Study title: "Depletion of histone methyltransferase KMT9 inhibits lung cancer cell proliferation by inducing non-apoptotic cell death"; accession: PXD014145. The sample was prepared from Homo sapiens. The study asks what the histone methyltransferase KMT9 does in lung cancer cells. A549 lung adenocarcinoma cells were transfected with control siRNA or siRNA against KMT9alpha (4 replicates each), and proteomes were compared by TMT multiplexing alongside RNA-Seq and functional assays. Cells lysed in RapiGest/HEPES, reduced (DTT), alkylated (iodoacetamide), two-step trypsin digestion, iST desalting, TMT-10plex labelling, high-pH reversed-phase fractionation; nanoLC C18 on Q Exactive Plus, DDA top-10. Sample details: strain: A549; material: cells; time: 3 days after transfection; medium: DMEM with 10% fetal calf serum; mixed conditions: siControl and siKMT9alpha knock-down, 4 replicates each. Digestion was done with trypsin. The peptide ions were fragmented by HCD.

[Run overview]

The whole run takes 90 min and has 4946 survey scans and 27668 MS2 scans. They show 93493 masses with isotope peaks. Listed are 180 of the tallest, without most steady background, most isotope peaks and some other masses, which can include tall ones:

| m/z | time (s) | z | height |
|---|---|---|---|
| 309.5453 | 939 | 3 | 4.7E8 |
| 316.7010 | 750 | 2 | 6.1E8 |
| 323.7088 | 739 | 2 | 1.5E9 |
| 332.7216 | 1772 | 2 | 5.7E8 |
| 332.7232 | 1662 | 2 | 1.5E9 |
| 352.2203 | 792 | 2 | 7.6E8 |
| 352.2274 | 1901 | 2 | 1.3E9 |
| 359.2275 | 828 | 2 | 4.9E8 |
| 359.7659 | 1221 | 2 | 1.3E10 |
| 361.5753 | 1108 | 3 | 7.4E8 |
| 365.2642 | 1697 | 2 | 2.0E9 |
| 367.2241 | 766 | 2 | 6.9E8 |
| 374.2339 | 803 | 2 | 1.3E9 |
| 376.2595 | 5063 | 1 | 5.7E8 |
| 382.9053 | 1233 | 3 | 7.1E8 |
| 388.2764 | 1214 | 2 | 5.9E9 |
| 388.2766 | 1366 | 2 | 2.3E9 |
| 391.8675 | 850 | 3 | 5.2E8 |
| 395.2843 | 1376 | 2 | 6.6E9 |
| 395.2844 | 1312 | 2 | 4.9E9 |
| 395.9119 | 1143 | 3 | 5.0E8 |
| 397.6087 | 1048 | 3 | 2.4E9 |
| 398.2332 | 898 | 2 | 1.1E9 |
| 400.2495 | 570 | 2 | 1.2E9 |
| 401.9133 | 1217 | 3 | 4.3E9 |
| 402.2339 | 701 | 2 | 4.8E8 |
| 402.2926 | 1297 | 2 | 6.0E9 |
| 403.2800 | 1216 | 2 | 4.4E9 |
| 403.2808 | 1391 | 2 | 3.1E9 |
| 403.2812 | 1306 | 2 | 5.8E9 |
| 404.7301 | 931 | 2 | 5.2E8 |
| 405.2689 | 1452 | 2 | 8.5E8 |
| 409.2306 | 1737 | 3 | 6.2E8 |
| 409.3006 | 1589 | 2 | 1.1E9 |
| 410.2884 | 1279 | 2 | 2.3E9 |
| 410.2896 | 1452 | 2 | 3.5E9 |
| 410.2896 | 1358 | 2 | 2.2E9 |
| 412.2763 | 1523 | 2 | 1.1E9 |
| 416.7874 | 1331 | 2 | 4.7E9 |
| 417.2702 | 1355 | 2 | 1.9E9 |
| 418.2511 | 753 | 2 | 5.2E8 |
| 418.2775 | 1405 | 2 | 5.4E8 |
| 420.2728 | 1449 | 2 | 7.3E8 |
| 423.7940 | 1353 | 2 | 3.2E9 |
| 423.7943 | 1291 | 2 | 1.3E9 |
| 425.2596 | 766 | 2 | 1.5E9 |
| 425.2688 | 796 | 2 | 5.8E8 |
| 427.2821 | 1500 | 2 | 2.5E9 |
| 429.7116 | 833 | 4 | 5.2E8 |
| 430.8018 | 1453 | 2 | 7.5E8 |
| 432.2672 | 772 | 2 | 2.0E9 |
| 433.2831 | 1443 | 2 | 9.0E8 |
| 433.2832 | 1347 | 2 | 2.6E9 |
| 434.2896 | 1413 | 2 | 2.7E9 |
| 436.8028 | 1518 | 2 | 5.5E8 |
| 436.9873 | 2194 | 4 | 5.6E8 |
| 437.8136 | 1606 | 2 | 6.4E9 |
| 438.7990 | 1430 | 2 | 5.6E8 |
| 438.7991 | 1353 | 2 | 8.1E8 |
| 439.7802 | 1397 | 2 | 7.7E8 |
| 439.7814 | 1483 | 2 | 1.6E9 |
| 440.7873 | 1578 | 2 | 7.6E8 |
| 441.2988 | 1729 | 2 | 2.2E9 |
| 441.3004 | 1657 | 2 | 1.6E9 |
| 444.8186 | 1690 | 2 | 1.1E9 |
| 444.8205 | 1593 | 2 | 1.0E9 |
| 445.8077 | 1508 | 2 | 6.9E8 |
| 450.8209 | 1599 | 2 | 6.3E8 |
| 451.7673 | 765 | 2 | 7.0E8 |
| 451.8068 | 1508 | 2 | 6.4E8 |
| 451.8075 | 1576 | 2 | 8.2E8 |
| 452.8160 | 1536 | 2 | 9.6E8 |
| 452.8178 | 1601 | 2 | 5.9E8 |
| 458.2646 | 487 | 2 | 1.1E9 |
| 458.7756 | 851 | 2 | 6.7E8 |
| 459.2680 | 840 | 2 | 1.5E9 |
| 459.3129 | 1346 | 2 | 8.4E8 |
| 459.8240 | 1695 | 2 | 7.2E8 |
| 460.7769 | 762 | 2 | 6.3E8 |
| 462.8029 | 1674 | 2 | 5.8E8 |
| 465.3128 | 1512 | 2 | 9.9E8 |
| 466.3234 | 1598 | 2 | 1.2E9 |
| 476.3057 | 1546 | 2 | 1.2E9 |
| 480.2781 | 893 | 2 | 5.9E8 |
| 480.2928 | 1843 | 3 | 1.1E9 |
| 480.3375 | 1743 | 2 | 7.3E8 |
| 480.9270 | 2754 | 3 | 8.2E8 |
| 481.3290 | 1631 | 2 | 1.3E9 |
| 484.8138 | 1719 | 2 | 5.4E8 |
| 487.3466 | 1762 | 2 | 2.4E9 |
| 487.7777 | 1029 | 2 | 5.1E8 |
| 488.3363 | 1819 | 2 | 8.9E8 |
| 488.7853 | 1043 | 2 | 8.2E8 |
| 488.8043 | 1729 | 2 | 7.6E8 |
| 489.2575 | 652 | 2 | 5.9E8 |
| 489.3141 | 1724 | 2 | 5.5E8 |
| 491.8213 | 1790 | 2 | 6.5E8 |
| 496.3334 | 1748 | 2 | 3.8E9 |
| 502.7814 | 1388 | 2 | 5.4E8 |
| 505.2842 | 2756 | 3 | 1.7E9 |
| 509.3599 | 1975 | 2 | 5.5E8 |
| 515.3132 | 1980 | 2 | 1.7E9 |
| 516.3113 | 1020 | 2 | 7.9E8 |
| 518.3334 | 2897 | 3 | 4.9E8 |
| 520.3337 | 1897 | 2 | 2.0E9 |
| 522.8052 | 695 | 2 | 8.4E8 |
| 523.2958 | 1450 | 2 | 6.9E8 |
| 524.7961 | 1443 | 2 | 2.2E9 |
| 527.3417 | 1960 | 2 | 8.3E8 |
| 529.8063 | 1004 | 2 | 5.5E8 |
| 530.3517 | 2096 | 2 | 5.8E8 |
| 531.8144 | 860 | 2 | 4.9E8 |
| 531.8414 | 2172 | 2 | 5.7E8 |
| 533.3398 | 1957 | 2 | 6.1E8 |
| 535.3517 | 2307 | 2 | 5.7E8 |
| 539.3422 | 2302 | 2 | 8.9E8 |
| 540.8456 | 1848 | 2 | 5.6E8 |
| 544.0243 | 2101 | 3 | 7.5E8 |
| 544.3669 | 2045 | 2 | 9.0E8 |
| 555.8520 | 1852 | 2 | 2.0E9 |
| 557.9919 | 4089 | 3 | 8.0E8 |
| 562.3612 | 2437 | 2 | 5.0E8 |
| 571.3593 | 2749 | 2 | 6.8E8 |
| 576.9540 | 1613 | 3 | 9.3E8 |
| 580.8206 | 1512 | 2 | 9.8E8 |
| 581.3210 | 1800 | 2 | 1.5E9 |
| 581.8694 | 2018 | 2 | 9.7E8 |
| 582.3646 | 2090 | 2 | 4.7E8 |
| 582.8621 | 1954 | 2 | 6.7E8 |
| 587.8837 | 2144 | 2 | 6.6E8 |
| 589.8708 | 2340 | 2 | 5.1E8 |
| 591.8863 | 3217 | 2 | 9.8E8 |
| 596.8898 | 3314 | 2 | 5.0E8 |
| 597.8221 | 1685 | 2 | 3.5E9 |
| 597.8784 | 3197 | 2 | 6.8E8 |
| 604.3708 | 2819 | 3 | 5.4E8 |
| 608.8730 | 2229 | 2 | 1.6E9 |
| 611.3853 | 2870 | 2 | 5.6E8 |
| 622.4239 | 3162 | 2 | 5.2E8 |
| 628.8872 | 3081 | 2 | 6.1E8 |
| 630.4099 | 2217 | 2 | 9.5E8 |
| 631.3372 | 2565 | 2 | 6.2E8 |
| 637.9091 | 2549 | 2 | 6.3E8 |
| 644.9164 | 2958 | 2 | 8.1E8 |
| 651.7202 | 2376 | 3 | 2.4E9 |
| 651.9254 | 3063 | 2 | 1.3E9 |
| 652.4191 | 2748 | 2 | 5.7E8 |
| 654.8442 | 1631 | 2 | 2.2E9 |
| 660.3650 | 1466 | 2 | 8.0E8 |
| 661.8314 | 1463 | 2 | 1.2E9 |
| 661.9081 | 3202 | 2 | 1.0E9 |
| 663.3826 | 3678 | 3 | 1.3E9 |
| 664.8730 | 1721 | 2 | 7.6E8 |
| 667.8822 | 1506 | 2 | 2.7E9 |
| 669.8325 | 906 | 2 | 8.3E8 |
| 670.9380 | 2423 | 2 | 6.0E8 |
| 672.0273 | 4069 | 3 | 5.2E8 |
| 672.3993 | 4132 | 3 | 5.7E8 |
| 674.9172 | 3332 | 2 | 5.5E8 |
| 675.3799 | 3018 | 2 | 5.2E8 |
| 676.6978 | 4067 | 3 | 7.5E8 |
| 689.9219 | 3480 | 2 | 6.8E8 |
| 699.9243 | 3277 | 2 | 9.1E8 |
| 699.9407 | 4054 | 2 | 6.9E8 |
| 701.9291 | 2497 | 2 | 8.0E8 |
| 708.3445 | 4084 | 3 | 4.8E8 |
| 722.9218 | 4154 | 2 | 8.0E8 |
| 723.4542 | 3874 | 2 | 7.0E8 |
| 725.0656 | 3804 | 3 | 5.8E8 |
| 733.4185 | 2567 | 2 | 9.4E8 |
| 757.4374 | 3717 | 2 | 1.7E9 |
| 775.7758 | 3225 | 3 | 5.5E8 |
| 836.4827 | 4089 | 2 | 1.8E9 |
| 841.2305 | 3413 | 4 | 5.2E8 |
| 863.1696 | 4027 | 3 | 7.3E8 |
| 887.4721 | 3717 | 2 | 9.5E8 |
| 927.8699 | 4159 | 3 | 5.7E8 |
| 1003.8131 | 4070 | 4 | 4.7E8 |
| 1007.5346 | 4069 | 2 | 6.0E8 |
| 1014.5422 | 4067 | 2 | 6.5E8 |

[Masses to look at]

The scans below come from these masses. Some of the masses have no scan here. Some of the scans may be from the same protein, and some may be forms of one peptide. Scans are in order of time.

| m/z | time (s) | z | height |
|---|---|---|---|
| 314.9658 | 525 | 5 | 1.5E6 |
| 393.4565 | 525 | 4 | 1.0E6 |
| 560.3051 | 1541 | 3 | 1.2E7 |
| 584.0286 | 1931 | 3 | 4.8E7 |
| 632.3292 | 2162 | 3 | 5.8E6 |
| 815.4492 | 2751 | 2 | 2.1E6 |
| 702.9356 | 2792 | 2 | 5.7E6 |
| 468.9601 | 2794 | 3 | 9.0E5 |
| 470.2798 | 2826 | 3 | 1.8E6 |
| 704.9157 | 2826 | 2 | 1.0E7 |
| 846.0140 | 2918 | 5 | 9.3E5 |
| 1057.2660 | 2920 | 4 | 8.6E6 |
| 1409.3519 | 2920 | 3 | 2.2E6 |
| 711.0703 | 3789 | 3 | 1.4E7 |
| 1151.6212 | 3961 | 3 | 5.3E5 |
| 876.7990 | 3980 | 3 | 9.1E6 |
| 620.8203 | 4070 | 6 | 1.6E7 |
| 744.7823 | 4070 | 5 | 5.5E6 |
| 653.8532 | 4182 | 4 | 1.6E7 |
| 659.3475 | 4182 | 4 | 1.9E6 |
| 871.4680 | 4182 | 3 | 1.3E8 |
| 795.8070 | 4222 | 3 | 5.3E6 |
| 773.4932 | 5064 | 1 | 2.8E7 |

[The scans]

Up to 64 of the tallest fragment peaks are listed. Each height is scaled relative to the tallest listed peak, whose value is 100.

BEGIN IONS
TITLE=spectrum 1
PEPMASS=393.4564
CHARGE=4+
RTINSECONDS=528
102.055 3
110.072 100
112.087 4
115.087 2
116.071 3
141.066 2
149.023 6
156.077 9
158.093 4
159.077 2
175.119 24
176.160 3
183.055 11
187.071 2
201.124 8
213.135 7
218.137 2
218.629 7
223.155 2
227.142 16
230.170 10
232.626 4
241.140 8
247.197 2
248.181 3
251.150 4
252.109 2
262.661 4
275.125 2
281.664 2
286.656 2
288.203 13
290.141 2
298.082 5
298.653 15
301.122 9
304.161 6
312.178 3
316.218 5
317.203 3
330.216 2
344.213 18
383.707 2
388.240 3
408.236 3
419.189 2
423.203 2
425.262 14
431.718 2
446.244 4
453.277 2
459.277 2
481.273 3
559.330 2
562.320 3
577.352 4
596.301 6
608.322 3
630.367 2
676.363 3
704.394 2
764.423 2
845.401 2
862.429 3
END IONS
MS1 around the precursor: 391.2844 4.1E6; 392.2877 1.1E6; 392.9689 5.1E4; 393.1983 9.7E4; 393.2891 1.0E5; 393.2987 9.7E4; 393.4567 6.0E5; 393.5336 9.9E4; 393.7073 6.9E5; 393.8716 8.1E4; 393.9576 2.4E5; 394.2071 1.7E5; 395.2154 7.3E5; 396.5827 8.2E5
Top candidate: (+229.16)-NHDLGENHHLR
Reliability: 99%
From: Polypyrimidine tract-binding protein 1 (PTBP1, P26599) (or a close relative)
Fragment matches:
immonium E	102.055
immonium H	110.072
immonium R-NH3	112.087
y1-NH3	158.093
int. GE-CO	159.077
y1	175.119
int. GE	187.071
y3++	213.135
int. HL-CO	223.155
whole tag	230.170
b2-NH3++	232.626
b2++	241.140
int. HL	251.150
int. NH	252.109
int. HH	275.125
y4++	281.664
y2	288.203
b3-NH3++	290.141
b3++	298.653
a1	316.218
b1	344.213
b5++	383.707
y3-NH3	408.236
y7-NH3++	423.203
y3	425.262
y7++	431.718
a2	453.277
b2	481.273
y4	562.320
b3	596.301
y5	676.363
y7-NH3	845.401
y7	862.429

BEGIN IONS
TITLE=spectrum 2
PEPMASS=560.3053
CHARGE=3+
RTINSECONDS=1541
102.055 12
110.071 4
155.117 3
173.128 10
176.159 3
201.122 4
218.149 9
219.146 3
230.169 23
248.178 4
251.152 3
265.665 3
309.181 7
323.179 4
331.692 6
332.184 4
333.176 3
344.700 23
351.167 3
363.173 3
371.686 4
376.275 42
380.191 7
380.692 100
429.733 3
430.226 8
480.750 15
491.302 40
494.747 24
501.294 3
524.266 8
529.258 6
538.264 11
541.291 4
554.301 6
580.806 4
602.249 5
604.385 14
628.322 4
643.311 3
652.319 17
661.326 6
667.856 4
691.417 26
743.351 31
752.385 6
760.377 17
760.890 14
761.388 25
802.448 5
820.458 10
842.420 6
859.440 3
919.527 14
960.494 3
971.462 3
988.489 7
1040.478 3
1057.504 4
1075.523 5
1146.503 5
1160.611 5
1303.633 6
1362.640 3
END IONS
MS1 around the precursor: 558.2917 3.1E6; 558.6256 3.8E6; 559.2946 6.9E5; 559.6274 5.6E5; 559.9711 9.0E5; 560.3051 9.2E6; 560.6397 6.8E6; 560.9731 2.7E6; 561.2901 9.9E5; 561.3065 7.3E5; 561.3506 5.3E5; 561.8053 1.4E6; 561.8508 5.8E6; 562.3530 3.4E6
Top candidate: (+229.16)-DRGSDVESLDK(+229.16)
Reliability: 99%
From: ATP-dependent zinc metalloprotease YME1L1 (YME1L1, Q96TA2)
Fragment matches:
immonium E	102.055
int. SL-CO	173.128
int. SL	201.122
whole tag	230.169
b2++	251.152
b4++	323.179
b5-H2O++	371.686
y1	376.275
b5++	380.692
b6++	430.226
y2	491.302
b7++	494.747
b2	501.294
b8-H2O++	529.258
b8++	538.264
b3-NH3	541.291
prec-H2O+++	554.301
y9-H2O++	580.806
y3	604.385
b4-NH3	628.322
b10-H2O++	643.311
b10++	652.319
y10++	667.856
y4	691.417
b5-NH3	743.351
b5	760.377
y5-H2O	802.448
y5	820.458
b6-NH3	842.420
b6	859.440
y6	919.527
a7	960.494
b7-NH3	971.462
b7	988.489
b8-H2O	1057.504
b8	1075.523
b10	1303.633

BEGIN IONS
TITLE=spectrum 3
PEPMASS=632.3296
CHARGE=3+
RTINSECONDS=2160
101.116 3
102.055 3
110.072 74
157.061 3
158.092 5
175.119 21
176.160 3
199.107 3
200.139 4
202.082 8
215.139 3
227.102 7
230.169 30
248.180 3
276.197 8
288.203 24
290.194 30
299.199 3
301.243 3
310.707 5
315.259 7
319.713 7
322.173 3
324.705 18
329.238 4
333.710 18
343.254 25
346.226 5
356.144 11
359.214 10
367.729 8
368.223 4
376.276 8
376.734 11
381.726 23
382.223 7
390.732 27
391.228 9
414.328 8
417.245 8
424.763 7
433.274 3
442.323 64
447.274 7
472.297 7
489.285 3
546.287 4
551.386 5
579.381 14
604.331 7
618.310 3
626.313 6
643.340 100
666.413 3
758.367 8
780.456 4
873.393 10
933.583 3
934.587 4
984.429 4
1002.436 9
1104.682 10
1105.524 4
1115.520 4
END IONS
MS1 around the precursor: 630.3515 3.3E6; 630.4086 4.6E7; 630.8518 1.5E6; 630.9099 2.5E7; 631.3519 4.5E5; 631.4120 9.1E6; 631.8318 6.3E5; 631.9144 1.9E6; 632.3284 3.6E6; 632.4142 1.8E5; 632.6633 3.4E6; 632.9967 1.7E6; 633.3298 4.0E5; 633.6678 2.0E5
Top candidate: (+229.16)-LVHSNLEDDPEEIR
Reliability: 99%
From: Intraflagellar transport protein 22 homolog (IFT22, Q9H7X7)
Fragment matches:
immonium E	102.055
immonium H	110.072
y1-NH3	158.092
y1	175.119
int. PE-CO	199.107
int. SN	202.082
int. PE	227.102
whole tag	230.169
y2	288.203
b3++	290.194
a1	315.259
y5++	322.173
b4-H2O++	324.705
b4++	333.710
b1	343.254
int. PEE	356.144
b5-H2O++	381.726
b5++	390.732
a2	414.328
y3	417.245
b2	442.323
b6++	447.274
y4	546.287
a3	551.386
b3	579.381
b9-NH3++	618.310
y5	643.340
b4	666.413
y6	758.367
b5	780.456
y7	873.393
y8-H2O	984.429
y8	1002.436
y9	1115.520

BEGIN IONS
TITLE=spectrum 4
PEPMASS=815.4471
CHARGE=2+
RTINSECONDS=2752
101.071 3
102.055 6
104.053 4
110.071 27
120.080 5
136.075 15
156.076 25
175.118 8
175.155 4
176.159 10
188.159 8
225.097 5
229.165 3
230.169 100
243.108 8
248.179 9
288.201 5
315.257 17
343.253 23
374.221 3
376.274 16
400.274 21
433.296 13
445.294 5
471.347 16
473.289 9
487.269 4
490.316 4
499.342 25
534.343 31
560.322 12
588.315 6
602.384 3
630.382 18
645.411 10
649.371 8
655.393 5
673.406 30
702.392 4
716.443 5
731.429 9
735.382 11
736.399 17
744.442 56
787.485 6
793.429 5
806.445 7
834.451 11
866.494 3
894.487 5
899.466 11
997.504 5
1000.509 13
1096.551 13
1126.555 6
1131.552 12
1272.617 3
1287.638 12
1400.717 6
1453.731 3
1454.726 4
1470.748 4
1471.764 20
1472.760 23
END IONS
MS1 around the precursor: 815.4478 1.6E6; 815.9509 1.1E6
Top candidate: (+229.16)-LGVMTYSDTGK(+229.16)
Reliability: 99%
From: ATP-dependent zinc metalloprotease YME1L1 (YME1L1, Q96TA2)
Fragment matches:
immonium M	104.053
immonium Y	136.075
whole tag	230.169
a1	315.257
b1	343.253
y1	376.274
b2	400.274
y2	433.296
a3	471.347
b3	499.342
y3	534.343
a4	602.384
b4	630.382
y4	649.371
b5	731.429
y5	736.399
prec-H2O++	806.445
a6	866.494
b6	894.487
y6	899.466
y7	1000.509
b8	1096.551
y8	1131.552
y10	1287.638

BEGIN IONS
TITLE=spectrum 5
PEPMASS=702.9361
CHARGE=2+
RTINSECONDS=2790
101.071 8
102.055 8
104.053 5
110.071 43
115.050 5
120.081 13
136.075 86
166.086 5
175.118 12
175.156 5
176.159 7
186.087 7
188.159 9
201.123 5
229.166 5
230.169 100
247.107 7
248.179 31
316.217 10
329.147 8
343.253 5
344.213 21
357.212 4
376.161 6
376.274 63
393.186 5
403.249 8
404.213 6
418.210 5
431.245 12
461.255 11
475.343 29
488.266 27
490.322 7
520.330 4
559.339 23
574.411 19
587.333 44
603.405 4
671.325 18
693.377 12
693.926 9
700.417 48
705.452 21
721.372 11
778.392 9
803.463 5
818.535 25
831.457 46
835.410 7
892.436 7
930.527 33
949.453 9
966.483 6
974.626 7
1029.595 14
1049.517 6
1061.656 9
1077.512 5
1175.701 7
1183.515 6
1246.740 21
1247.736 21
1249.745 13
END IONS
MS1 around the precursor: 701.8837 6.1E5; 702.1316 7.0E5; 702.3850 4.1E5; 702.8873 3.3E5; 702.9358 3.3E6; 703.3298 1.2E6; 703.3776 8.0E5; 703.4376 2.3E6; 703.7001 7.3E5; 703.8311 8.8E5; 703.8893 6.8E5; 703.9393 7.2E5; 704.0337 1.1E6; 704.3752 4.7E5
Top candidate: (+229.16)-NSGVLMVVK(+229.16)
Reliability: 99%
From: COX assembly mitochondrial protein homolog (CMC1, Q7Z7K0)
Fragment matches:
immonium M	104.053
whole tag	230.169
a1	316.217
b1	344.213
int. SGVL	357.212
y1	376.274
a2	403.249
b2	431.245
y2	475.343
b3	488.266
a4	559.339
y3	574.411
b4	587.333
prec-H2O++	693.926
b5	700.417
y4	705.452
a6	803.463
y5	818.535
b6	831.457
b7	930.527
y7	974.626
b8	1029.595
y8	1061.656

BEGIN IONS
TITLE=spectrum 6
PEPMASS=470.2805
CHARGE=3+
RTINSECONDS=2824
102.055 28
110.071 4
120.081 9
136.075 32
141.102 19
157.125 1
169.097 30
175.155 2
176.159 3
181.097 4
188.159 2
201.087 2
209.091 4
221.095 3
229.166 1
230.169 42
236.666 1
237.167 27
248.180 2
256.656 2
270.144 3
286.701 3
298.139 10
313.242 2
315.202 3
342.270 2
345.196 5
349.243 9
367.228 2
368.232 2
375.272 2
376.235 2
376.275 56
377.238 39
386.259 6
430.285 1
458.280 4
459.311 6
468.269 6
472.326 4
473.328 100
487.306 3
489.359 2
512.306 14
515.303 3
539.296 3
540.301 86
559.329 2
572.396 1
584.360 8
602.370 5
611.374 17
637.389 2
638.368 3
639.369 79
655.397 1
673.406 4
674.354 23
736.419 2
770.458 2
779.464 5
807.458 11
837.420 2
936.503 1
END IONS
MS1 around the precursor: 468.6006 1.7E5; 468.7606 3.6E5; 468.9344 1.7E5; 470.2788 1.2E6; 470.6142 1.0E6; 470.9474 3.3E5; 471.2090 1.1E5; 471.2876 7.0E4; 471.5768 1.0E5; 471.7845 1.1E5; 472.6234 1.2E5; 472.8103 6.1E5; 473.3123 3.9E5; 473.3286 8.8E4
Top candidate: (+229.16)-FYVPAEPK(+229.16)
Reliability: 99%
From: Large ribosomal subunit protein uL30 (RPL7, P18124)
Fragment matches:
immonium E	102.055
immonium F	120.081
immonium Y	136.075
int. PA-CO	141.102
int. PA	169.097
int. AE	201.087
whole tag	230.169
y2++	237.167
int. PAE	298.139
a1	349.243
y1	376.275
b1	377.238
y2	473.328
a2	512.306
b2	540.301
y3-H2O	584.360
y3	602.370
a3	611.374
b3	639.369
y4-H2O	655.397
y4	673.406
b4	736.419
y5	770.458
a5	779.464
b5	807.458
b6	936.503

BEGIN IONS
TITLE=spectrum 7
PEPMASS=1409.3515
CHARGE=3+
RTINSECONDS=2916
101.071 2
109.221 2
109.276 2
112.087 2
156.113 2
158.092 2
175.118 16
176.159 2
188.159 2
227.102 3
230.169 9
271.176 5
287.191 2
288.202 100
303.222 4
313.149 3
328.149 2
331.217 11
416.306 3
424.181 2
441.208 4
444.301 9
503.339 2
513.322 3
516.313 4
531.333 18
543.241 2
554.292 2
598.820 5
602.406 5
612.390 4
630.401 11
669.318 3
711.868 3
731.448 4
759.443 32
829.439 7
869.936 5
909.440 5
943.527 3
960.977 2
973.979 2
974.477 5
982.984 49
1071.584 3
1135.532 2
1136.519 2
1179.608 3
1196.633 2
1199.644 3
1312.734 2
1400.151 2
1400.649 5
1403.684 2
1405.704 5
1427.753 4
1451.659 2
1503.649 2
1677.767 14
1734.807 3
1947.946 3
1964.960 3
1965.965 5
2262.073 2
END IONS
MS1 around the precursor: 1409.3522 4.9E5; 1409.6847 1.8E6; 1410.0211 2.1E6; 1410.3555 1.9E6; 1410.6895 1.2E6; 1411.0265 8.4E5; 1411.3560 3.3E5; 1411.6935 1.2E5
Top candidate: (+229.16)-TLSVEPSQQLDTASTEETDPETSQPEPNRPSELDLR
Reliability: 99%
From: Gem-associated protein 5 (GEMIN5, Q8TEQ6)
Fragment matches:
immonium Q	101.071
immonium R-NH3	112.087
y1-NH3	158.092
y1	175.118
int. EP	227.102
whole tag	230.169
y2-NH3	271.176
y2	288.202
a1	303.222
int. PSQ	313.149
int. PET	328.149
b1	331.217
a2	416.306
int. PSQQ	441.208
b2	444.301
a3	503.339
b3-H2O	513.322
y4	516.313
b3	531.333
int. PETSQ	543.241
int. PSQQL	554.292
y10++	598.820
a4	602.406
b4-H2O	612.390
b4	630.401
int. PSQQLD	669.318
y12++	711.868
a5	731.448
b5	759.443
y7	829.439
y15++	869.936
b7	943.527
y17-H2O++	973.979
y17-NH3++	974.477
y17++	982.984
b8	1071.584
y10-NH3	1179.608
y10	1196.633
b9	1199.644
b10	1312.734
y25++	1400.151
y25++ isotope	1400.649
prec-NH3+++	1403.684
y12-NH3	1405.704
b11	1427.753
y17-NH3	1947.946
y17	1964.960
y17 isotope	1965.965
b19	2262.073

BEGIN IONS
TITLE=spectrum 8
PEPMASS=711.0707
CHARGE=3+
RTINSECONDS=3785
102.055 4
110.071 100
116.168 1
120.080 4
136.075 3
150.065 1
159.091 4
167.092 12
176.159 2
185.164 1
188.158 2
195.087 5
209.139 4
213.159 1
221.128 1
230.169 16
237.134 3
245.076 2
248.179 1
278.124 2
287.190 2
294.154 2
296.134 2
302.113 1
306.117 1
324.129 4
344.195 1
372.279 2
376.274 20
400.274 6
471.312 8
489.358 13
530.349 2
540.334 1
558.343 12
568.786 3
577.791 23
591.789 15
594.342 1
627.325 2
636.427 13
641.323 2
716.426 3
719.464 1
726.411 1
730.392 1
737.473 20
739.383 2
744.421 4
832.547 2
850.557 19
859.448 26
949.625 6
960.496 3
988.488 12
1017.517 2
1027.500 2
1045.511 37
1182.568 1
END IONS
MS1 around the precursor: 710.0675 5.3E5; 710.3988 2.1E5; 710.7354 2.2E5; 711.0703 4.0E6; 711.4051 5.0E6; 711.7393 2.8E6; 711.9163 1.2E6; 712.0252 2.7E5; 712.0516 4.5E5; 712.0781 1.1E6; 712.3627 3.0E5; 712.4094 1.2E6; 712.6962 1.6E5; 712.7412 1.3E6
Top candidate: (+229.16)-GLASWDEGHVLTFLK(+229.16)
Reliability: 99%
From: Sulfhydryl oxidase 2 (QSOX2, Q6ZRP7)
Fragment matches:
immonium E	102.055
immonium H	110.071
immonium F	120.080
immonium W	159.091
int. GH-CO	167.092
int. VL-CO	185.164
int. GH	195.087
int. HV-CO	209.139
int. VL	213.159
whole tag	230.169
int. HV	237.134
int. DE	245.076
b1	287.190
int. GHV	294.154
int. WD	302.113
int. EGH-H2O	306.117
int. EGH	324.129
a2	372.279
y1	376.274
b2	400.274
b3	471.312
y2	489.358
a4	530.349
b4-H2O	540.334
b4	558.343
b9++	591.789
y3	636.427
b10++	641.323
a5	716.426
y4-H2O	719.464
b5-H2O	726.411
y4	737.473
b12-H2O++	739.383
b5	744.421
y5-H2O	832.547
y5	850.557
b6	859.448
y6	949.625
a7	960.496
b7	988.488
a8	1017.517
b8-H2O	1027.500
b8	1045.511
b9	1182.568

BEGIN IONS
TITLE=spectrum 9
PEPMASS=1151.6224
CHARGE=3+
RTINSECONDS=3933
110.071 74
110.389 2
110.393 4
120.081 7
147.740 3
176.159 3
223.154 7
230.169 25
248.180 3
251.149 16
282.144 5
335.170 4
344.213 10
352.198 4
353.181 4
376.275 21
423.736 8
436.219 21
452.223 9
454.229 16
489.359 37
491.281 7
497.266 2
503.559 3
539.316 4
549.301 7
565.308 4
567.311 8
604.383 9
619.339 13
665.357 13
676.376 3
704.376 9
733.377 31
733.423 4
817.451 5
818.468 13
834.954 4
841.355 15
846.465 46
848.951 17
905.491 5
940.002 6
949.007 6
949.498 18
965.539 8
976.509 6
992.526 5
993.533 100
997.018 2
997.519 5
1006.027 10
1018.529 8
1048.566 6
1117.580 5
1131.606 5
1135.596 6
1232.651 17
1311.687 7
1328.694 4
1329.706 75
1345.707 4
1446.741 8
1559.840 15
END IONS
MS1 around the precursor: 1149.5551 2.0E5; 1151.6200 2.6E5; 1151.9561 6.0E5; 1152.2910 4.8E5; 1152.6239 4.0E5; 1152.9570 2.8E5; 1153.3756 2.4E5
Top candidate: (+229.16)-NFQNIFPPSATLHLSNIPPSVSEEDLK(+229.16)
Reliability: 99%
From: Polypyrimidine tract-binding protein 1 (PTBP1, P26599)
Fragment matches:
immonium H	110.071
immonium F	120.081
int. LH-CO	223.154
whole tag	230.169
int. LH	251.149
int. PPS	282.144
b1	344.213
int. TLH	352.198
int. PPSA	353.181
y1	376.275
int. HLSN	452.223
int. PPSAT	454.229
y2	489.359
b2	491.281
int. PPSATL	567.311
y3	604.383
b3	619.339
y10++	665.357
b4	733.377
y4	733.423
a5	818.468
b5	846.465
b13++	848.951
b14++	905.491
b15-H2O++	940.002
b15++	949.007
y6	949.498
a6	965.539
b6-NH3	976.509
b6	993.533
b16-H2O++	997.018
b16-NH3++	997.519
b16++	1006.027
y7	1048.566
y8-H2O	1117.580
y8	1135.596
y9	1232.651
y10-H2O	1311.687
b10-NH3	1328.694
y10	1329.706
b10	1345.707
b11	1446.741
b12	1559.840

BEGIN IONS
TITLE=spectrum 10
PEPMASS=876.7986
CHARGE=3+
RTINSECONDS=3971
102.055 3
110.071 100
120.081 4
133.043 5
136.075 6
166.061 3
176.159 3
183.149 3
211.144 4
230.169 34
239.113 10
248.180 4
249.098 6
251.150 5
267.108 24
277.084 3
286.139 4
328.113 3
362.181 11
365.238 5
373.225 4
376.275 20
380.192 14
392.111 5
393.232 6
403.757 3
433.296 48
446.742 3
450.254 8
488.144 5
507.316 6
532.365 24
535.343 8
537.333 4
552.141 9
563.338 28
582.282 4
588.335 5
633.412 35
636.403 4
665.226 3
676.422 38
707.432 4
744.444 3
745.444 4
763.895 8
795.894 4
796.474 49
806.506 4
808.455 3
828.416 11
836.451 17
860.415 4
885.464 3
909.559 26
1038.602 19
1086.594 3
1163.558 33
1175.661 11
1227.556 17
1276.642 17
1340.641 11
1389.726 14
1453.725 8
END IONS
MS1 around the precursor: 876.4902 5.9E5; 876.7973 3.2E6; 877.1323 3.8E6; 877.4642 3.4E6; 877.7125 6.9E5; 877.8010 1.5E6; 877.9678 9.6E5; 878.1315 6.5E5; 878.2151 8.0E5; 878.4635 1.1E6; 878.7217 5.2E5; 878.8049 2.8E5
Top candidate: (+229.16)-YGIIC(+57.02)M(+15.99)EDLIHEIYTVGK(+229.16)
Reliability: 99%
From: Large ribosomal subunit protein uL30 (RPL7, P18124)
Fragment matches:
immonium E	102.055
immonium H	110.071
immonium C(cam)	133.043
immonium Y	136.075
whole tag	230.169
int. HE-CO	239.113
int. HE-H2O	249.098
int. IH	251.150
int. HE	267.108
int. M(+15.99)E	277.084
int. IHE-H2O	362.181
a1	365.238
y1	376.275
int. IHE	380.192
int. M(+15.99)ED	392.111
b1	393.232
y2	433.296
b2	450.254
y3	532.365
a3	535.343
int. C(+57.02)M(+15.99)ED	552.141
b3	563.338
y8++	588.335
y4	633.412
b4	676.422
b11++	795.894
y5	796.474
a5	808.455
b5	836.451
b12++	860.415
y6	909.559
y7	1038.602
b8-CH4SO	1163.558
y8	1175.661
b8	1227.556
b9-CH4SO	1276.642
b9	1340.641
b10-CH4SO	1389.726
b10	1453.725

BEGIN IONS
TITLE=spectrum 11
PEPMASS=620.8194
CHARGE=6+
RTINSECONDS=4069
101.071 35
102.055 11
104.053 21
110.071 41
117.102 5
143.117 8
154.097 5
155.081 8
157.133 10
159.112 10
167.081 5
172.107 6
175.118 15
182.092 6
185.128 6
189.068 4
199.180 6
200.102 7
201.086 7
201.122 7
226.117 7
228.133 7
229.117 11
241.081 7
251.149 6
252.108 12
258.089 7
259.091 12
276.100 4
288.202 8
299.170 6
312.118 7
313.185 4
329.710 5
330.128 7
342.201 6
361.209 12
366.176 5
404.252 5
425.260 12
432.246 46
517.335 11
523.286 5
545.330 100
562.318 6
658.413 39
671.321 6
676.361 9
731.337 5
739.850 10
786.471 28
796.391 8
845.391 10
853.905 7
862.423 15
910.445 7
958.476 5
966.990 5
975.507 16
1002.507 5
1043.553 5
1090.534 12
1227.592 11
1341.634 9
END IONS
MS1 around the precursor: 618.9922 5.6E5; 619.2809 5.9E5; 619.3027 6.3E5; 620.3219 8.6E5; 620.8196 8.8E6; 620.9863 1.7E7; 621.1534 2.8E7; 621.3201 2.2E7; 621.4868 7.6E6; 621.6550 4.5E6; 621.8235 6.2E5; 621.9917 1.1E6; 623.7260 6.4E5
Against scan 1, this peptide measures about 2149.08 Da heavier. The peaks in common include that scan's y1, y2, y3, y4, y5 and y7.
Top candidate: (+229.16)-MALIQMGSVEEAVQALIDLHNHDLGENHHLR
Reliability: 99%
From: Polypyrimidine tract-binding protein 1 (PTBP1, P26599)
Fragment matches:
immonium Q	101.071
immonium E	102.055
immonium M	104.053
immonium H	110.071
int. AL-CO	157.133
int. QA-CO	172.107
y1	175.118
int. AL	185.128
int. MG	189.068
int. QA	200.102
int. EA	201.086
int. VE-CO	201.122
int. VQ	228.133
int. VE	229.117
int. EE-H2O	241.081
int. LH	251.149
int. HN	252.108
int. MGS-H2O	258.089
int. EE	259.091
int. MGS	276.100
y2	288.202
int. AVQ	299.170
int. EEA-H2O	312.118
int. QAL	313.185
int. EEA	330.128
int. LID	342.201
b1	361.209
int. DLH	366.176
a2	404.252
y3	425.260
b2	432.246
a3	517.335
b3	545.330
y4	562.318
b4	658.413
y11++	671.321
y5	676.361
y12-NH3++	731.337
y12++	739.850
b5	786.471
y13++	796.391
y7-NH3	845.391
y14++	853.905
y7	862.423
y15++	910.445
y8-NH3	958.476
y16++	966.990
y8	975.507
y17++	1002.507
b8-H2O	1043.553
y9	1090.534
y10	1227.592
y11	1341.634

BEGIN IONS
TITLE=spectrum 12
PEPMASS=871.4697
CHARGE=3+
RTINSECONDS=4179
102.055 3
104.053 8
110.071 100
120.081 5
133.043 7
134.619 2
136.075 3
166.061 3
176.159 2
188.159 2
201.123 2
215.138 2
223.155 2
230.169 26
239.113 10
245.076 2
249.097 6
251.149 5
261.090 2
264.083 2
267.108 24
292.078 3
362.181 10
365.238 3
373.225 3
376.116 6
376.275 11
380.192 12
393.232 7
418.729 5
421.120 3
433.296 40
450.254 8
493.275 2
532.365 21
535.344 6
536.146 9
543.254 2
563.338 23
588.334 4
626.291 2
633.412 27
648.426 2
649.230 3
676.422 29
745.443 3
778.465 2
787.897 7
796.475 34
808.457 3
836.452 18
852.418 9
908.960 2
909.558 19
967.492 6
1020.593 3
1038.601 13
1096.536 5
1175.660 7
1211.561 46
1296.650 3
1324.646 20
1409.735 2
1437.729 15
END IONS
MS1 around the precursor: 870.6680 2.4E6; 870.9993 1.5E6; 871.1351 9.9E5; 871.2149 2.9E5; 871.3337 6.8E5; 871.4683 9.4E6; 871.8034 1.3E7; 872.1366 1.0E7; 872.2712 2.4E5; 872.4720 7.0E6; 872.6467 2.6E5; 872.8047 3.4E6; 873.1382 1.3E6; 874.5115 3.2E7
Against scan 10, this peptide measures about 15.99 Da lighter. Recurring here: that scan's y2, y3, y4, y5, y6, y7, y8 and y8++. Moved by the same mass, divided by the ion's charge: that scan's b8 to 1211.561, b9 to 1324.646, b10 to 1437.729, b11++ to 787.897, b12++ to 852.418.
Top candidate: (+229.16)-YGIIC(+57.02)MEDLIHEIYTVGK(+229.16)
Reliability: 99%
From: Large ribosomal subunit protein uL30 (RPL7, P18124)
Fragment matches:
immonium E	102.055
immonium M	104.053
immonium H	110.071
immonium C(cam)	133.043
immonium Y	136.075
int. TV	201.123
int. IH-CO	223.155
whole tag	230.169
int. HE-CO	239.113
int. ED	245.076
int. HE-H2O	249.097
int. IH	251.149
int. ME	261.090
int. C(+57.02)M-CO	264.083
int. HE	267.108
int. C(+57.02)M	292.078
int. IHE-H2O	362.181
a1	365.238
int. MED	376.116
y1	376.275
int. IHE	380.192
b1	393.232
int. C(+57.02)ME	421.120
y2	433.296
b2	450.254
int. LIHE	493.275
y3	532.365
a3	535.344
int. C(+57.02)MED	536.146
int. HEIY	543.254
b3	563.338
y8++	588.334
y4	633.412
a4	648.426
b4	676.422
y5-H2O	778.465
b11++	787.897
y5	796.475
a5	808.457
b5	836.452
b12++	852.418
b13++	908.960
y6	909.558
b6	967.492
y7-H2O	1020.593
y7	1038.601
b7	1096.536
y8	1175.660
b8	1211.561
a9	1296.650
b9	1324.646
a10	1409.735
b10	1437.729

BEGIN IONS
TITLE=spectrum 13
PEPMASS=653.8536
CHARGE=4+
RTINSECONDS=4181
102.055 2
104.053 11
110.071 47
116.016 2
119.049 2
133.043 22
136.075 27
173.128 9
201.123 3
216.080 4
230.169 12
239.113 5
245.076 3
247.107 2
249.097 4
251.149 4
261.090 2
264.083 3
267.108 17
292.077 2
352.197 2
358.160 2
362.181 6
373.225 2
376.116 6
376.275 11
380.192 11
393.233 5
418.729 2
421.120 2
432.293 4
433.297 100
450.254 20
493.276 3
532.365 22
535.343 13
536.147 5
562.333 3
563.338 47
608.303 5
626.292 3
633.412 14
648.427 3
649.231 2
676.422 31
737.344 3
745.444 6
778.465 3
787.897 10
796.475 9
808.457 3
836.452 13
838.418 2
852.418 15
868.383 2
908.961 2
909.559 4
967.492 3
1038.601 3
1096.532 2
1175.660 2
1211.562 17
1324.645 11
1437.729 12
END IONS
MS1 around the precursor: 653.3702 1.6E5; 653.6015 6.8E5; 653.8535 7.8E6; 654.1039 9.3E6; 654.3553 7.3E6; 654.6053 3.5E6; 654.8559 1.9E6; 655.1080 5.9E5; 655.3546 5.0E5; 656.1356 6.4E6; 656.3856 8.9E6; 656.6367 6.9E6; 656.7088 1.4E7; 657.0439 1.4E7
Same neutral mass as scan 12, in a different charge state and at about the same time. The peaks in common include scan 12's y1, y2, y3, y4, y5, y6, y7 and y8.
Top candidate: (+229.16)-YGIIC(+57.02)MEDLIHEIYTVGK(+229.16)
Reliability: 99%
From: Large ribosomal subunit protein uL30 (RPL7, P18124)
Fragment matches:
immonium E	102.055
immonium M	104.053
immonium H	110.071
immonium C(cam)	133.043
immonium Y	136.075
int. TV-CO	173.128
int. TV	201.123
whole tag	230.169
int. HE-CO	239.113
int. ED	245.076
int. HE-H2O	249.097
int. IH	251.149
int. ME	261.090
int. C(+57.02)M-CO	264.083
int. HE	267.108
int. C(+57.02)M	292.077
int. EDL	358.160
int. IHE-H2O	362.181
int. MED	376.116
y1	376.275
int. IHE	380.192
b1	393.233
int. C(+57.02)ME	421.120
y2	433.297
b2	450.254
int. LIHE	493.276
y3	532.365
a3	535.343
int. C(+57.02)MED	536.147
b3	563.338
y4	633.412
a4	648.427
b4	676.422
y5-H2O	778.465
b11++	787.897
y5	796.475
a5	808.457
b5	836.452
b12++	852.418
b13++	908.961
y6	909.559
b6	967.492
y7	1038.601
b7	1096.532
y8	1175.660
b8	1211.562
b9	1324.645
b10	1437.729

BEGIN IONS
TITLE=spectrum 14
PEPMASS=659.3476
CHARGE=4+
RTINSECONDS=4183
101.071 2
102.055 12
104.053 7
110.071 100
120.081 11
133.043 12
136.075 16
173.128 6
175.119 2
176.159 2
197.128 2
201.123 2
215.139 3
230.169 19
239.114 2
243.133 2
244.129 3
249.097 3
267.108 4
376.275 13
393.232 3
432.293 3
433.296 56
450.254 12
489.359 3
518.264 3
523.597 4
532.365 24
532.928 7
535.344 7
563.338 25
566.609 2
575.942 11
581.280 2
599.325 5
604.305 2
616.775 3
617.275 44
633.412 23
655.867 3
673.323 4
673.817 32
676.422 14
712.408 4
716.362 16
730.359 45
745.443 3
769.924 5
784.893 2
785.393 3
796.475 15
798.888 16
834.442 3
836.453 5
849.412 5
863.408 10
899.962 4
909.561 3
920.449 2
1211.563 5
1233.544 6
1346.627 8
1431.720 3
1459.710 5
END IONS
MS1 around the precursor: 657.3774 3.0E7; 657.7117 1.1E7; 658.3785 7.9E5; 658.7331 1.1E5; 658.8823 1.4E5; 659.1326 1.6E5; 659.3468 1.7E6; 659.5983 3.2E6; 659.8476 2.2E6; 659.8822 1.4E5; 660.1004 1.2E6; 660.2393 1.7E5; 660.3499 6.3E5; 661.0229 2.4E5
Top candidate: unassigned

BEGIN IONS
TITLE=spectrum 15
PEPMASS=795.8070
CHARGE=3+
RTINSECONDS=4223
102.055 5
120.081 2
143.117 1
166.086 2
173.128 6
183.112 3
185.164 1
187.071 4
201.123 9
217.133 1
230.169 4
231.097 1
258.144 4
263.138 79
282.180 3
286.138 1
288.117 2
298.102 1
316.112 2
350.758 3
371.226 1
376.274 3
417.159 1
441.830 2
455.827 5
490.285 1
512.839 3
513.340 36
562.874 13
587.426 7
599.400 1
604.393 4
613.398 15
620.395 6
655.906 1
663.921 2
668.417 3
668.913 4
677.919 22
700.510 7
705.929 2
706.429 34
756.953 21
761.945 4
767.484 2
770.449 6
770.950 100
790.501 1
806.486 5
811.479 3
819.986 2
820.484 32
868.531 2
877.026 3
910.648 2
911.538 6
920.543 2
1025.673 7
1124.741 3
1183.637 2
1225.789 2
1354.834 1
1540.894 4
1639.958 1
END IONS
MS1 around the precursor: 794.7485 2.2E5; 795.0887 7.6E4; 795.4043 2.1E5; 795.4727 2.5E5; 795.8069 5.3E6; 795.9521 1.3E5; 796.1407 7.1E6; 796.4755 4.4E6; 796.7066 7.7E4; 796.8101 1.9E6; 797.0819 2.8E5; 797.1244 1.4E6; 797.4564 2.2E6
Top candidate: (+229.16)-K(+229.16)LPIDVTEGEVISLGLPF
Reliability: 99%
From: Polypyrimidine tract-binding protein 1 (PTBP1, P26599)
Fragment matches:
immonium E	102.055
immonium F	120.081
y1	166.086
int. VT-CO	173.128
int. VT-H2O	183.112
int. EG	187.071
int. VT	201.123
whole tag	230.169
int. TE	231.097
int. SLG	258.144
y2	263.138
int. GEV	286.138
int. TEG	288.117
int. EGE-H2O	298.102
int. EGE	316.112
b2++	350.758
int. ISLG	371.226
int. TEGE	417.159
b4++	455.827
b5++	513.340
b6++	562.874
b1	587.426
b7-H2O++	604.393
b7++	613.398
b8-H2O++	668.913
b8++	677.919
b2	700.510
b9++	706.429
b10-H2O++	761.945
b10++	770.950
b11-H2O++	811.479
b11++	820.484
b12++	877.026
b4	910.648
b13-H2O++	911.538
b13++	920.543
b5	1025.673
b6	1124.741
b7	1225.789
b8	1354.834
b10	1540.894
b11	1639.958

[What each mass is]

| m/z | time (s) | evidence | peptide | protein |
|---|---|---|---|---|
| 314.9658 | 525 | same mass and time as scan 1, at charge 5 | (+229.16)-NHDLGENHHLR | PTBP1 (or a close relative) |
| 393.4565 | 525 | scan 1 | (+229.16)-NHDLGENHHLR | PTBP1 (or a close relative) |
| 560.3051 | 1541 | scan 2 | (+229.16)-DRGSDVESLDK(+229.16) | YME1L1 |
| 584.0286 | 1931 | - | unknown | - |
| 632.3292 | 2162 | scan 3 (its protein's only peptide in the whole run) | (+229.16)-LVHSNLEDDPEEIR | IFT22 (rests on one peptide) |
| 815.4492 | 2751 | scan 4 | (+229.16)-LGVMTYSDTGK(+229.16) | YME1L1 |
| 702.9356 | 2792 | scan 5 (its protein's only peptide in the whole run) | (+229.16)-NSGVLMVVK(+229.16) | CMC1 (rests on one peptide) |
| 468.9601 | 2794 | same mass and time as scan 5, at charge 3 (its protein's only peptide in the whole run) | (+229.16)-NSGVLMVVK(+229.16) | CMC1 (rests on one peptide) |
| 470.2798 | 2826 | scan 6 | (+229.16)-FYVPAEPK(+229.16) | RPL7 |
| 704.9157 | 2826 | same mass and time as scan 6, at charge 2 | (+229.16)-FYVPAEPK(+229.16) | RPL7 |
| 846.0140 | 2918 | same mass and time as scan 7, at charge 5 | (+229.16)-TLSVEPSQQLDTASTEETDPETSQPEPNRPSELDLR | GEMIN5 |
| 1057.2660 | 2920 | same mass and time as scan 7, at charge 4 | (+229.16)-TLSVEPSQQLDTASTEETDPETSQPEPNRPSELDLR | GEMIN5 |
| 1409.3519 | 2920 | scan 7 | (+229.16)-TLSVEPSQQLDTASTEETDPETSQPEPNRPSELDLR | GEMIN5 |
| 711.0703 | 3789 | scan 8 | (+229.16)-GLASWDEGHVLTFLK(+229.16) | QSOX2 |
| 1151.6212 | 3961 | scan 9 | (+229.16)-NFQNIFPPSATLHLSNIPPSVSEEDLK(+229.16) | PTBP1 |
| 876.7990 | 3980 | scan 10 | (+229.16)-YGIIC(+57.02)M(+15.99)EDLIHEIYTVGK(+229.16) | RPL7 |
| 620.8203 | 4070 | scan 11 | (+229.16)-MALIQMGSVEEAVQALIDLHNHDLGENHHLR | PTBP1 |
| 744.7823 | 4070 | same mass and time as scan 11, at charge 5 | (+229.16)-MALIQMGSVEEAVQALIDLHNHDLGENHHLR | PTBP1 |
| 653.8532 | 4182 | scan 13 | (+229.16)-YGIIC(+57.02)MEDLIHEIYTVGK(+229.16) | RPL7 |
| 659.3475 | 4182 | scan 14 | unknown | - |
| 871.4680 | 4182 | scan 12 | (+229.16)-YGIIC(+57.02)MEDLIHEIYTVGK(+229.16) | RPL7 |
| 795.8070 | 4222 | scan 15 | (+229.16)-K(+229.16)LPIDVTEGEVISLGLPF | PTBP1 |
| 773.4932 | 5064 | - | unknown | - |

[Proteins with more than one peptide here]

- Scans 1, 9, 11 and 15: 4 peptides of Polypyrimidine tract-binding protein 1 (PTBP1, P26599). These scans cover residues 65-82, 471-497 and 519-549 of its 557 residues. 1 of the peptides could also come from a close relative.
- Scans 2 and 4: 2 peptides of ATP-dependent zinc metalloprotease YME1L1 (YME1L1, Q96TA2). These scans cover residues 243-253 and 698-708 of its 773 residues.
- Scans 6, 10, 12 and 13: 2 peptides of Large ribosomal subunit protein uL30 (RPL7, P18124). These scans cover residues 81-88 and 182-199 of its 248 residues.